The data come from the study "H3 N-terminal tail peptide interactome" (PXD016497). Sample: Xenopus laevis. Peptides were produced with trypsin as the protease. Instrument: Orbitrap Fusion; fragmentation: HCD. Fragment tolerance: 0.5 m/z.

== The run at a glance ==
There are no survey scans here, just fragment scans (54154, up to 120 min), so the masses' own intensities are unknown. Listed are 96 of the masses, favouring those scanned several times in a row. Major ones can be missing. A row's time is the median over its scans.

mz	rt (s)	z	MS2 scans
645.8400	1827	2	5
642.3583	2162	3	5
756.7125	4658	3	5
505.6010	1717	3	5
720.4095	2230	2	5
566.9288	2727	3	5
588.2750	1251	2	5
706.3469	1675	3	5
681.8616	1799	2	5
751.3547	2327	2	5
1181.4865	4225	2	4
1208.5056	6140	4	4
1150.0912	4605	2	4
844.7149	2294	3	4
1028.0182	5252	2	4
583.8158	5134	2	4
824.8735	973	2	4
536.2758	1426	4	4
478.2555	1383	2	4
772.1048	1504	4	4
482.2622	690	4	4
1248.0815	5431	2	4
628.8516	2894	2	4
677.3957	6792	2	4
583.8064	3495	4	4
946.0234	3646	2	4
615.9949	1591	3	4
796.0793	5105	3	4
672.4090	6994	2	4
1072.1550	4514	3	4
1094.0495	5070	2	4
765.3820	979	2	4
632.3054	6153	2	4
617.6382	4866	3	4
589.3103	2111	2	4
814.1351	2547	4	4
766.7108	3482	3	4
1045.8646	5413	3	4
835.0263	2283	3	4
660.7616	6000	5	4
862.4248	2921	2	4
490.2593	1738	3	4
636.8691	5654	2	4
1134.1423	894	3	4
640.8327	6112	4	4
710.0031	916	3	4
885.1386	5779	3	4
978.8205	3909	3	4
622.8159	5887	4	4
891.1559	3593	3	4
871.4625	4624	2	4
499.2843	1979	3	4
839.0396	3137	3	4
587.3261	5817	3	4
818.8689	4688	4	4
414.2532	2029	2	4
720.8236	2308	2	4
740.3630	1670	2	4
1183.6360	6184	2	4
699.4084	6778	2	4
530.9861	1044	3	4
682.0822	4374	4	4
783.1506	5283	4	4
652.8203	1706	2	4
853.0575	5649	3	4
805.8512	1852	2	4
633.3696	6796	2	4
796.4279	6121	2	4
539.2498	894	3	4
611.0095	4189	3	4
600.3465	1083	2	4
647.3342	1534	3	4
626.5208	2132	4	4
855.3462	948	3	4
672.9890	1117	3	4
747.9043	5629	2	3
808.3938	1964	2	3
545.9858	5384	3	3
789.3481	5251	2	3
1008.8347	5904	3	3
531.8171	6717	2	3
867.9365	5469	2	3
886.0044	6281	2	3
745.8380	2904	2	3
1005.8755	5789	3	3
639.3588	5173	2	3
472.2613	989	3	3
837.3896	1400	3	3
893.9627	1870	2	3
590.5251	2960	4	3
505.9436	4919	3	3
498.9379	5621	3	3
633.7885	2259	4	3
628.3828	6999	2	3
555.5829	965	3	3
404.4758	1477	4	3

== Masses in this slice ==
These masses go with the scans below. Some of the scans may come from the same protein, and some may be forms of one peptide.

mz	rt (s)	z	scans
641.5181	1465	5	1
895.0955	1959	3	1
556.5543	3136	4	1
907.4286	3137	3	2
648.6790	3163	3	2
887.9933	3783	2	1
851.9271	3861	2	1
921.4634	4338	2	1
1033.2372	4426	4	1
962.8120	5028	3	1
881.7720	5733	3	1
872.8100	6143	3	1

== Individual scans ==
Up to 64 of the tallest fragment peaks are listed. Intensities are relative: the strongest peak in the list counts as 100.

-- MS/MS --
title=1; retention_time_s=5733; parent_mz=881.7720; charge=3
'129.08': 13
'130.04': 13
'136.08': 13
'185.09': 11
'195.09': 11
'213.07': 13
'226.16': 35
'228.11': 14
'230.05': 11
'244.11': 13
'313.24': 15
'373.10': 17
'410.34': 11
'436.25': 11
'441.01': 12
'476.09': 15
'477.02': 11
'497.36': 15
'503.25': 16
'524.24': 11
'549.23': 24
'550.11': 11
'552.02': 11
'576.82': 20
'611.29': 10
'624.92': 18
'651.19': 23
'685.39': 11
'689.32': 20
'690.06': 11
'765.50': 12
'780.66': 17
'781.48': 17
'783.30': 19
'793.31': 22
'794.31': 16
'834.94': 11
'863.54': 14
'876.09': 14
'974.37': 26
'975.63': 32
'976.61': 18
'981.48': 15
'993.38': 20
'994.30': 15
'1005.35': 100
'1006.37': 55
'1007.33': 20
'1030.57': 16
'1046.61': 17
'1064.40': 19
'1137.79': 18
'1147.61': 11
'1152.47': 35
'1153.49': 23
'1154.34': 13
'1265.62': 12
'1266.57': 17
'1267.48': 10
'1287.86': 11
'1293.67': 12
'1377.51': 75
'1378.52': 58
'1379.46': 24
Peptide: GHNGWVTQIATTPQFPDMILSSSR
How sure: 0.99
From: Small ribosomal subunit protein RACK1 (rack1.L, Q8AVP6)
Ion assignments: [(195.09, "b2"), (436.25, "y4"), (497.36, "b9^2+"), (503.25, "y9^2+"), (549.23, "y5"), (550.11, "y5 isotope"), (552.02, "b5"), (576.82, "y10^2+"), (624.92, "b12-18^2+"), (651.19, "b6"), (689.32, "y12^2+"), (781.48, "y14-18^2+"), (793.31, "y7"), (993.38, "b9"), (994.30, "b9 isotope"), (1005.35, "y9"), (1006.37, "y9 isotope"), (1046.61, "y19^2+"), (1064.40, "b10"), (1152.47, "y10"), (1153.49, "y10 isotope"), (1266.57, "b12"), (1267.48, "b12 isotope"), (1293.67, "y23^2+"), (1377.51, "y12"), (1378.52, "y12 isotope")]

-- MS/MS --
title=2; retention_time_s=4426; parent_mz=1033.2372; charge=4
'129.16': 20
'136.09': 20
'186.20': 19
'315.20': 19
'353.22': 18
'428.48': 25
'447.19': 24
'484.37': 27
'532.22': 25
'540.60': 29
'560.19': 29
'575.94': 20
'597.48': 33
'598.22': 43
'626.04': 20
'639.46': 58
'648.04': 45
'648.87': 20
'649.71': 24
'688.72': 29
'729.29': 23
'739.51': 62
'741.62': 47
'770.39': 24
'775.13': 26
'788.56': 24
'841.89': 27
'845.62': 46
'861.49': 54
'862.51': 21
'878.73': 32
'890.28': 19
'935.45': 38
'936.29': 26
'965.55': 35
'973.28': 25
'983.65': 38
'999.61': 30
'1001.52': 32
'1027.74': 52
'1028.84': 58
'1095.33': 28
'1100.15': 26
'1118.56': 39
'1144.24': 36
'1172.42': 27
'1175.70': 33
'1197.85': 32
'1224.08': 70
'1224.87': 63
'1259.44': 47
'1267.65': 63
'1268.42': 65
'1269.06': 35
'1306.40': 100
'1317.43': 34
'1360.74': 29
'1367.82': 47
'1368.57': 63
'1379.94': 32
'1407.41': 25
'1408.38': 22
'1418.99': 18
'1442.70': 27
Peptide: TNHIGHSGYLNTVTVSPDGSLCASGGKDGQAMLWDLNEGK
How sure: 0.90
From: Small ribosomal subunit protein RACK1 (rack1.L, Q8AVP6)
Ion assignments: [(129.16, "y1-18"), (136.09, "immonium Y"), (186.20, "y2-18"), (315.20, "y3-18"), (353.22, "b3"), (447.19, "y4"), (484.37, "b9^2+"), (560.19, "y5"), (729.29, "b7-18"), (841.89, "b16^2+"), (861.49, "y7"), (862.51, "y7 isotope"), (890.28, "b17^2+"), (1028.84, "precursor-18^4+"), (1268.42, "y25^2+"), (1368.57, "y27^2+")]

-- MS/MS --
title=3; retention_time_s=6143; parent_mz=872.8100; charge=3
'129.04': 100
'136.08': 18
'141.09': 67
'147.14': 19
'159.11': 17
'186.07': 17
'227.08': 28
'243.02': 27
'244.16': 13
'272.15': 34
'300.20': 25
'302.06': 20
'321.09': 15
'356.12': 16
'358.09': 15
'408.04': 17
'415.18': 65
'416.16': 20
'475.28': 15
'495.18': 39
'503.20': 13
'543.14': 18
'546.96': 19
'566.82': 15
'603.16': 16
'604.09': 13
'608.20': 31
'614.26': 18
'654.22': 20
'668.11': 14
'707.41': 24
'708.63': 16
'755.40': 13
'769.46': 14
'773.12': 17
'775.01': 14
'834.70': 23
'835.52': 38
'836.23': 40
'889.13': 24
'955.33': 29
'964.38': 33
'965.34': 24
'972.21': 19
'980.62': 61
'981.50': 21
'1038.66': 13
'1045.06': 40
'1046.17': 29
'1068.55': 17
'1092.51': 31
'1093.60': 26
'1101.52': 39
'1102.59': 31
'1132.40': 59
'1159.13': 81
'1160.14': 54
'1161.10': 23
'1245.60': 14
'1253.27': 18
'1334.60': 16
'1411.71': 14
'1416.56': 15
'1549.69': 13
Peptide: IWDLEGKIIVDELKQEVISSSSK
How sure: 0.99
From: Small ribosomal subunit protein RACK1 (rack1.L, Q8AVP6)
Ion assignments: [(129.04, "y1-18"), (147.14, "y1"), (159.11, "immonium W"), (272.15, "a2"), (300.20, "b2"), (321.09, "y3"), (408.04, "y4"), (415.18, "b3"), (416.16, "b3 isotope"), (495.18, "y5"), (546.96, "y10^2+"), (603.16, "y11^2+"), (608.20, "y6"), (654.22, "y18^3+"), (668.11, "y12^2+"), (707.41, "y7"), (773.12, "y21^3+"), (775.01, "y14^2+"), (835.52, "y22^3+"), (836.23, "y8"), (955.33, "b8 or b16^2+"), (964.38, "y9"), (965.34, "y9 isotope"), (980.62, "y18^2+"), (1045.06, "y19^2+"), (1068.55, "b9"), (1092.51, "y10"), (1093.60, "y10 isotope"), (1101.52, "y20^2+"), (1159.13, "y21^2+"), (1334.60, "y12"), (1411.71, "b12")]

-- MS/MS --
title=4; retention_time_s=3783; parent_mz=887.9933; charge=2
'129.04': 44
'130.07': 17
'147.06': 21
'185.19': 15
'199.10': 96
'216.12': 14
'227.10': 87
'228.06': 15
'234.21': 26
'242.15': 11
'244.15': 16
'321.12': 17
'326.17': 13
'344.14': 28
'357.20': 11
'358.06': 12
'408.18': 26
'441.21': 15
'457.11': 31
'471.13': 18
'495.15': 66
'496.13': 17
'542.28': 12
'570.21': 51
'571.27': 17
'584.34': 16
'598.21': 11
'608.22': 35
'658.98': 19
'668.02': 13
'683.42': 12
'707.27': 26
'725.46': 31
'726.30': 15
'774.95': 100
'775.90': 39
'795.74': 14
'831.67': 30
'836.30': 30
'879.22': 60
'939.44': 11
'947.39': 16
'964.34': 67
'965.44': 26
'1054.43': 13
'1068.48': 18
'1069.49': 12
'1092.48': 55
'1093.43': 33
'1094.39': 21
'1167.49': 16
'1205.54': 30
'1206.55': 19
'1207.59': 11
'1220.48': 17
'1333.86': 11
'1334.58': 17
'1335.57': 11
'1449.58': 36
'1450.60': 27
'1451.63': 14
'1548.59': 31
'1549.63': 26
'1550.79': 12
Relative to scan 3, the neutral mass is about 841.44 Da lighter. The peaks in common include that scan's y6, y7, y8, y9, y10, y12, y12^2+ and y14^2+. Moved by the same mass: that scan's b9 to 227.10 (b2 here), b12 to 570.21 (b5 here).
Peptide: IIVDELKQEVISSSSK
How sure: 0.99
From: Small ribosomal subunit protein RACK1 (rack1.L, Q8AVP6)
Ion assignments: [(129.04, "y1-18"), (147.06, "y1"), (199.10, "a2"), (216.12, "y2-18"), (227.10, "b2"), (321.12, "y3"), (326.17, "b3"), (408.18, "y4"), (441.21, "b4"), (495.15, "y5"), (496.13, "y5 isotope"), (542.28, "a5"), (570.21, "b5"), (571.27, "b5 isotope"), (584.34, "b10^2+"), (608.22, "y6"), (668.02, "y12^2+"), (683.42, "b6"), (707.27, "y7"), (725.46, "y13^2+"), (774.95, "y14^2+"), (836.30, "y8"), (879.22, "precursor-18^2+"), (939.44, "b8"), (947.39, "y9-17"), (964.34, "y9"), (965.44, "y9 isotope"), (1068.48, "b9"), (1069.49, "b9 isotope"), (1092.48, "y10"), (1093.43, "y10 isotope"), (1167.49, "b10"), (1205.54, "y11"), (1206.55, "y11 isotope"), (1334.58, "y12"), (1335.57, "y12 isotope"), (1449.58, "y13"), (1450.60, "y13 isotope"), (1548.59, "y14"), (1549.63, "y14 isotope")]

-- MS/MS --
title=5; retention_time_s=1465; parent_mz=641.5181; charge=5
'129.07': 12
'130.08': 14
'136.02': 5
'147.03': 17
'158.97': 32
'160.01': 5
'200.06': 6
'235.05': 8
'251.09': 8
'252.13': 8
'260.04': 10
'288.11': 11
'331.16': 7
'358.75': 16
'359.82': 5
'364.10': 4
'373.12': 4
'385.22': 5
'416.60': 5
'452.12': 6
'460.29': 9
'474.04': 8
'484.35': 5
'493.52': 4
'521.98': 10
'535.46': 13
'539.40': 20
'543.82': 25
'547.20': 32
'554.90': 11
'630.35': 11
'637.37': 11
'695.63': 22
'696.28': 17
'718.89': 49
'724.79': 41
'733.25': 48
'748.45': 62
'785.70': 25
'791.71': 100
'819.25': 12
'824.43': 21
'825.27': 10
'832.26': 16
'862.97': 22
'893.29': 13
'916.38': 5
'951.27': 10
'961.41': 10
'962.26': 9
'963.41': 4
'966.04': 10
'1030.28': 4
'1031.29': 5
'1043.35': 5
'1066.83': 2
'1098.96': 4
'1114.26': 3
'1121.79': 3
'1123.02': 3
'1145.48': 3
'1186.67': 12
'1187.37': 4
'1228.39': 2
Peptide: NHIRTDGVHDKDNTRPGGNSAEVWSEAIK
How sure: 0.99
From: ATP-dependent RNA helicase DDX1 (ddx1, A2VD92)
Ion assignments: [(129.07, "y1-18"), (147.03, "y1"), (158.97, "immonium W"), (235.05, "b2-17"), (260.04, "y2"), (331.16, "y3"), (416.60, "y7^2+"), (460.29, "y4"), (535.46, "b14^3+"), (547.20, "y5"), (637.37, "b11^2+"), (695.63, "b19^3+"), (724.79, "b20^3+"), (733.25, "y6"), (748.45, "b21^3+"), (791.71, "b22^3+ or y15-18^2+"), (824.43, "b23^3+"), (832.26, "y7"), (893.29, "b8"), (961.41, "y8"), (966.04, "y18^2+"), (1043.35, "b19^2+"), (1121.79, "b21^2+"), (1145.48, "b10"), (1186.67, "b22^2+")]

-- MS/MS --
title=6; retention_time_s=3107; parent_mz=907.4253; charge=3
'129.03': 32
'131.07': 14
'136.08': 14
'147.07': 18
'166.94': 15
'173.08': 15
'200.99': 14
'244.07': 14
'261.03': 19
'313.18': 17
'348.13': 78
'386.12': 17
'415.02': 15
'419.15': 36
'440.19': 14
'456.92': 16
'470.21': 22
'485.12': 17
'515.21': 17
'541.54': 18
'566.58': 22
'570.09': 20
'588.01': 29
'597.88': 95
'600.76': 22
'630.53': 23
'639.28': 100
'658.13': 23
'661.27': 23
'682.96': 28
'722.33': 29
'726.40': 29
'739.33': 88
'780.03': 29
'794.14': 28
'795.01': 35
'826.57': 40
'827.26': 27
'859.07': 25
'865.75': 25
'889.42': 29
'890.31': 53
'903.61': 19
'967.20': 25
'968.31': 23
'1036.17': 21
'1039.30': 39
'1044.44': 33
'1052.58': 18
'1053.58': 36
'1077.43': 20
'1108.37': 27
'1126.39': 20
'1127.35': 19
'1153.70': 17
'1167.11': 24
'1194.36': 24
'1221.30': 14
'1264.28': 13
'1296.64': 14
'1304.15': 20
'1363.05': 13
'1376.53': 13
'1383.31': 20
Peptide: TNHIGHSGYLNTVTVSPDGSLC[Trioxidation]ASGGK
How sure: 0.90
From: Small ribosomal subunit protein RACK1 (rack1.L, Q8AVP6)
Ion assignments: [(129.03, "y1-18"), (131.07, "y3^2+"), (136.08, "immonium Y"), (147.07, "y1"), (244.07, "y3-17"), (261.03, "y3"), (348.13, "y4"), (419.15, "y5"), (570.09, "y6"), (597.88, "b11^2+"), (739.33, "b14-18^2+"), (827.26, "y9"), (890.31, "b17^2+"), (1039.30, "y11"), (1108.37, "y12-18"), (1126.39, "y12"), (1194.36, "b11"), (1376.53, "b13-18")]

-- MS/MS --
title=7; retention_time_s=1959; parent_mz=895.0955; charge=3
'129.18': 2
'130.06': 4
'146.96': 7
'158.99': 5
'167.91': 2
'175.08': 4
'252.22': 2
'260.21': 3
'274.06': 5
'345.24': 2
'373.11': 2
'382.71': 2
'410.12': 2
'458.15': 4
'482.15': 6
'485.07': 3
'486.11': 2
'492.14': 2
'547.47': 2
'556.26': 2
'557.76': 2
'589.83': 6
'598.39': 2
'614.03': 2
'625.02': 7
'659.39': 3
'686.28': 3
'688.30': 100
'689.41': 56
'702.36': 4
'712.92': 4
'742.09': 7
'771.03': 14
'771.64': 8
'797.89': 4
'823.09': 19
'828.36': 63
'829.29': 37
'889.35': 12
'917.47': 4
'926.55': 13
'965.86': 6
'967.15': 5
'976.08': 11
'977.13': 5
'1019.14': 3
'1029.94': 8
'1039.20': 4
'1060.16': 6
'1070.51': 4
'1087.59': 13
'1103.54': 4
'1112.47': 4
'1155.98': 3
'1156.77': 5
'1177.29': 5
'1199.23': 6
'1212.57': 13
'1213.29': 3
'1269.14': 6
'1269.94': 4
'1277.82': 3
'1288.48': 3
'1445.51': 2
Compared with scan 5, this peptide measures about 520.29 Da lighter. Shared peaks include scan 5's y1, y2 and y18^2+. Moved by the same mass, divided by the ion's charge: that scan's b8 to 373.11 (b4 here), b10 to 625.02 (b6 here), b22^2+ to 926.55 (b18^2+ here).
Peptide: TDGVHDKDNTRPGGNSAEVWSEAIK
How sure: 0.98
From: ATP-dependent RNA helicase DDX1 (ddx1, A2VD92)
Ion assignments: [(130.06, "y1-17"), (146.96, "y1"), (158.99, "immonium W"), (260.21, "y2"), (373.11, "b4"), (625.02, "b6"), (688.30, "b13-18^2+"), (771.03, "y21^3+"), (823.09, "y23^3+"), (889.35, "precursor-18^3+"), (926.55, "b18^2+"), (965.86, "y18^2+"), (976.08, "b19^2+"), (1029.94, "y19^2+"), (1087.59, "y20^2+"), (1112.47, "b21^2+"), (1155.98, "y21^2+"), (1212.57, "b23^2+"), (1269.14, "b24^2+")]

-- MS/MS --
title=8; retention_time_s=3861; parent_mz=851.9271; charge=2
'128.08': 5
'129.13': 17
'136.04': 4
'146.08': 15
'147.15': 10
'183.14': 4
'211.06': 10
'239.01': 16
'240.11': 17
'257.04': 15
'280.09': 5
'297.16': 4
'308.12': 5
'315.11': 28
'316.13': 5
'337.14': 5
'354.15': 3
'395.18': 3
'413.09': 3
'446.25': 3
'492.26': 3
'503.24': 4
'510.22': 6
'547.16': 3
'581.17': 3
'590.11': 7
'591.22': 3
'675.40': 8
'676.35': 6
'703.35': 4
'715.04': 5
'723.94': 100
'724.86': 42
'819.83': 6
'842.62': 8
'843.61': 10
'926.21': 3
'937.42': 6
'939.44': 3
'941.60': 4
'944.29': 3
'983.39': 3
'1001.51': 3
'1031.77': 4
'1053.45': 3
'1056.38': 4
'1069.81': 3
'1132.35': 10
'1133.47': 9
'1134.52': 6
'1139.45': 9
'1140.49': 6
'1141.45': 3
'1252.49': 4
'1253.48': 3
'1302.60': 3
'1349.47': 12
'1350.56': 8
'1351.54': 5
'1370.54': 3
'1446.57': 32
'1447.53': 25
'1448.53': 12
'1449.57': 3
Peptide: QQPPLSDAYLSGMPAK
How sure: 0.99
From: Large proline-rich protein bag6-A (Bag6-a, Q9YHD3) (or a close relative)
Ion assignments: [(129.13, "y1-18"), (136.04, "immonium Y"), (239.01, "b2-18"), (240.11, "b2-17"), (257.04, "b2"), (297.16, "y3-18"), (315.11, "y3"), (337.14, "b3-17"), (354.15, "b3"), (446.25, "y4"), (503.24, "y5"), (547.16, "b5-17"), (590.11, "y6"), (591.22, "y6 isotope"), (675.40, "y13^2+"), (703.35, "y7"), (723.94, "y14^2+"), (937.42, "y9"), (983.39, "b9-17"), (1139.45, "y11"), (1140.49, "y11 isotope"), (1252.49, "y12"), (1253.48, "y12 isotope"), (1349.47, "y13"), (1350.56, "y13 isotope"), (1370.54, "b13-18"), (1446.57, "y14"), (1447.53, "y14 isotope")]

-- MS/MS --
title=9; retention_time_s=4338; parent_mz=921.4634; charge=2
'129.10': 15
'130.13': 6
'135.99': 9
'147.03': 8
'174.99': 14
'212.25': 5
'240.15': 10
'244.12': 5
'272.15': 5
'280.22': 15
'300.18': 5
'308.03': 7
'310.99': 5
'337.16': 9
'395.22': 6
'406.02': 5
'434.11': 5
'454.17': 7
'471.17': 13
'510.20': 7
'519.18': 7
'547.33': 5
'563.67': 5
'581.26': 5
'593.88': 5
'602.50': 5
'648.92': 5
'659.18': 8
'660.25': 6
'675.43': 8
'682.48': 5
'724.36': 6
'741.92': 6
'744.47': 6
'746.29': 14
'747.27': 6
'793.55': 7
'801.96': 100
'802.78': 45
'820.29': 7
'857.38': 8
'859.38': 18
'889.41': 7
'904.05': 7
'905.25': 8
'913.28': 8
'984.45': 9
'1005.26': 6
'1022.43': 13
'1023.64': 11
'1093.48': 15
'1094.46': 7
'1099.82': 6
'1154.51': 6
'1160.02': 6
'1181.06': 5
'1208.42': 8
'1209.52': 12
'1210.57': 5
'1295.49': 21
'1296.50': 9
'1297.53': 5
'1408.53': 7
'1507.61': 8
Peptide: [Gln->pyro-Glu]-QQPPLSDAYLSGMPAKR
How sure: 0.99
From: Large proline-rich protein bag6-A (Bag6-a, Q9YHD3) (or a close relative)
Ion assignments: [(135.99, "immonium Y"), (174.99, "y1"), (240.15, "b2"), (337.16, "b3"), (406.02, "a4"), (434.11, "b4"), (454.17, "y4-17"), (471.17, "y4"), (519.18, "a5"), (659.18, "y6"), (746.29, "y7"), (747.27, "y7 isotope"), (801.96, "y15^2+"), (820.29, "b8"), (857.38, "y16-18^2+ or y16-17^2+"), (859.38, "y8"), (913.28, "precursor-17^2+"), (1022.43, "y9"), (1093.48, "y10"), (1094.46, "y10 isotope"), (1208.42, "y11"), (1295.49, "y12"), (1296.50, "y12 isotope"), (1408.53, "y13")]

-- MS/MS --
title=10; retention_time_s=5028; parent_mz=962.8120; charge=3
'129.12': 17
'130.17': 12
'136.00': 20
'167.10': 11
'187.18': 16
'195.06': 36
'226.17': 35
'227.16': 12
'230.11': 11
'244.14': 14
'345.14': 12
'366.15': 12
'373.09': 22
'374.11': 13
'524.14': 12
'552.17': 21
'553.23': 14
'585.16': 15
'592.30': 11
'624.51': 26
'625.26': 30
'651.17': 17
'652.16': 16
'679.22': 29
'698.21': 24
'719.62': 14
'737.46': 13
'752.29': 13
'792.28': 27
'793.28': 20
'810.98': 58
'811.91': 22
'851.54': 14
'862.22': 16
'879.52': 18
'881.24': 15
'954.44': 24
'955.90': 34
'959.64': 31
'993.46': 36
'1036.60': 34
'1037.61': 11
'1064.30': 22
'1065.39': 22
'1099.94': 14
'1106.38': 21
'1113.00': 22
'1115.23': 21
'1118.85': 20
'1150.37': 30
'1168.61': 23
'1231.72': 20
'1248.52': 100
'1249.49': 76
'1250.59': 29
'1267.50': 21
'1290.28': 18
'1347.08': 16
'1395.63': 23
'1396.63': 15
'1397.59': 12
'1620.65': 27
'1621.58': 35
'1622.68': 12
Against scan 1, the neutral mass is about 243.12 Da heavier. Shared peaks include scan 1's b2, b5, b6, b9 and b10. Moved by the same mass: scan 1's y4 to 679.22 (y6 here), y5 to 792.28 (y7 here), y7 to 1036.60 (y9 here), y9 to 1248.52 (y11 here), y10 to 1395.63 (y12 here).
Peptide: GHNGWVTQIATTPQFPDMILSSSRDK
How sure: 0.99
From: Small ribosomal subunit protein RACK1 (rack1.L, Q8AVP6)
Ion assignments: [(167.10, "a2"), (195.06, "b2"), (366.15, "b4"), (552.17, "b5"), (592.30, "y5"), (651.17, "b6"), (679.22, "y6"), (698.21, "y12^2+"), (737.46, "b14-18^2+"), (752.29, "b7"), (792.28, "y7"), (810.98, "y14^2+"), (862.22, "b8-18"), (993.46, "b9"), (1036.60, "y9"), (1037.61, "y9 isotope"), (1064.30, "b10"), (1118.85, "y20^2+"), (1248.52, "y11"), (1249.49, "y11 isotope"), (1347.08, "y24^2+"), (1395.63, "y12"), (1396.63, "y12 isotope"), (1620.65, "y14")]

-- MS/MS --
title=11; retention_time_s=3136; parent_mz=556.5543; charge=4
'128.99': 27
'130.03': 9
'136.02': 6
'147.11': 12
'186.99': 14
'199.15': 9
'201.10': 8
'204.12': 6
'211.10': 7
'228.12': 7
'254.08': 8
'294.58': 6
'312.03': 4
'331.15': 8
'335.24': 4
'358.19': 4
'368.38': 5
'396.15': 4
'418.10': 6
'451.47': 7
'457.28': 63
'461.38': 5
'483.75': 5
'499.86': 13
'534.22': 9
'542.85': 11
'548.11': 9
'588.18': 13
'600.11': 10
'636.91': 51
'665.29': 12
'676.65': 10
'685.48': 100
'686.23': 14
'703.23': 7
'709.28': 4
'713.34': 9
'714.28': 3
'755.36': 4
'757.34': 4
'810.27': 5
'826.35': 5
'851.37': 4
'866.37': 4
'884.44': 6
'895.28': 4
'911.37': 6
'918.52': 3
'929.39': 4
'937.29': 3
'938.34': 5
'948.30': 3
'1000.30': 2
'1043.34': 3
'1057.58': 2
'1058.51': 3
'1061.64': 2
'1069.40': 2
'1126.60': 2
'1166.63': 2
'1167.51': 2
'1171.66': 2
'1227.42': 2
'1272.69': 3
Peptide: unknown

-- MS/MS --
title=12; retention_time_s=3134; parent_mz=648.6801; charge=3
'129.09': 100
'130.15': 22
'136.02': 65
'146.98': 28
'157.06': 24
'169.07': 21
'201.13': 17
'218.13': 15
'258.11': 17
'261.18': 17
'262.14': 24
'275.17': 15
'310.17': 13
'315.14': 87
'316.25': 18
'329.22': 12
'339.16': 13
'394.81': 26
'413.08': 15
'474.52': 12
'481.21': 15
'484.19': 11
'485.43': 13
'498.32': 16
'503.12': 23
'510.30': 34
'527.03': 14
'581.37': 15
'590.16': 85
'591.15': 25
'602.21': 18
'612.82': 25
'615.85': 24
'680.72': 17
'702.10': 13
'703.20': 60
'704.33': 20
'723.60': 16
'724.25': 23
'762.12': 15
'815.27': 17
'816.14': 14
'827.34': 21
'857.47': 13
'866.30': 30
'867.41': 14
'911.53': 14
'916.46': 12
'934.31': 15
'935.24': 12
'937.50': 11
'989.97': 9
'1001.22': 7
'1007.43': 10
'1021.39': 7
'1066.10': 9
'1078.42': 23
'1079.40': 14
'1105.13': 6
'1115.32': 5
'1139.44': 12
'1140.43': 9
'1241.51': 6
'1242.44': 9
Relative to scan 8, the neutral mass is about 241.18 Da heavier. The peaks in common include that scan's y3, y5, y6, y7, y9, y11 and y14^2+. Moved by the same mass: that scan's b2 to 498.32 (b4 here).
Peptide: IKQQPPLSDAYLSGMPAK
How sure: 0.99
From: Large proline-rich protein bag6-A (Bag6-a, Q9YHD3) (or a close relative)
Ion assignments: [(129.09, "y1-18"), (136.02, "immonium Y"), (146.98, "y1"), (218.13, "y2"), (315.14, "y3"), (498.32, "b4"), (503.12, "y5"), (590.16, "y6"), (591.15, "y6 isotope"), (703.20, "y7"), (704.33, "y7 isotope"), (724.25, "y14^2+"), (815.27, "b15^2+"), (866.30, "y8"), (867.41, "y8 isotope"), (937.50, "y9"), (1007.43, "b9"), (1078.42, "b10"), (1079.40, "b10 isotope"), (1139.44, "y11"), (1140.43, "y11 isotope"), (1241.51, "b11")]

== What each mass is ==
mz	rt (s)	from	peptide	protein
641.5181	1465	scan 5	NHIRTDGVHDKDNTRPGGNSAEVWSEAIK	ddx1
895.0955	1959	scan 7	TDGVHDKDNTRPGGNSAEVWSEAIK	ddx1
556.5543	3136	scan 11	not assigned	-
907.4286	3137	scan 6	TNHIGHSGYLNTVTVSPDGSLC[Trioxidation]ASGGK	rack1.L
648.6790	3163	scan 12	IKQQPPLSDAYLSGMPAK	Bag6-a (or a close relative)
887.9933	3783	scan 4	IIVDELKQEVISSSSK	rack1.L
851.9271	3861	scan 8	QQPPLSDAYLSGMPAK	Bag6-a (or a close relative)
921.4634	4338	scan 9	[Gln->pyro-Glu]-QQPPLSDAYLSGMPAKR	Bag6-a (or a close relative)
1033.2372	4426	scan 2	TNHIGHSGYLNTVTVSPDGSLCASGGKDGQAMLWDLNEGK	rack1.L
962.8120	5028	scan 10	GHNGWVTQIATTPQFPDMILSSSRDK	rack1.L
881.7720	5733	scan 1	GHNGWVTQIATTPQFPDMILSSSR	rack1.L
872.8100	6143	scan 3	IWDLEGKIIVDELKQEVISSSSK	rack1.L

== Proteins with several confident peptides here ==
- Scans 1, 2, 3, 4, 6 and 10: 6 peptides of Small ribosomal subunit protein RACK1 (rack1.L, Q8AVP6). These scans cover residues 13-38, 186-225 and 258-280 of its 317 residues.
- Scans 5 and 7: 2 peptides of ATP-dependent RNA helicase DDX1 (ddx1, A2VD92). These scans cover residues 462-490 of its 740 residues.
- Scans 8, 9 and 12: 3 peptides of Large proline-rich protein bag6-A (Bag6-a, Q9YHD3). These scans cover residues 1035-1053 of its 1135 residues. Each could also come from a close relative.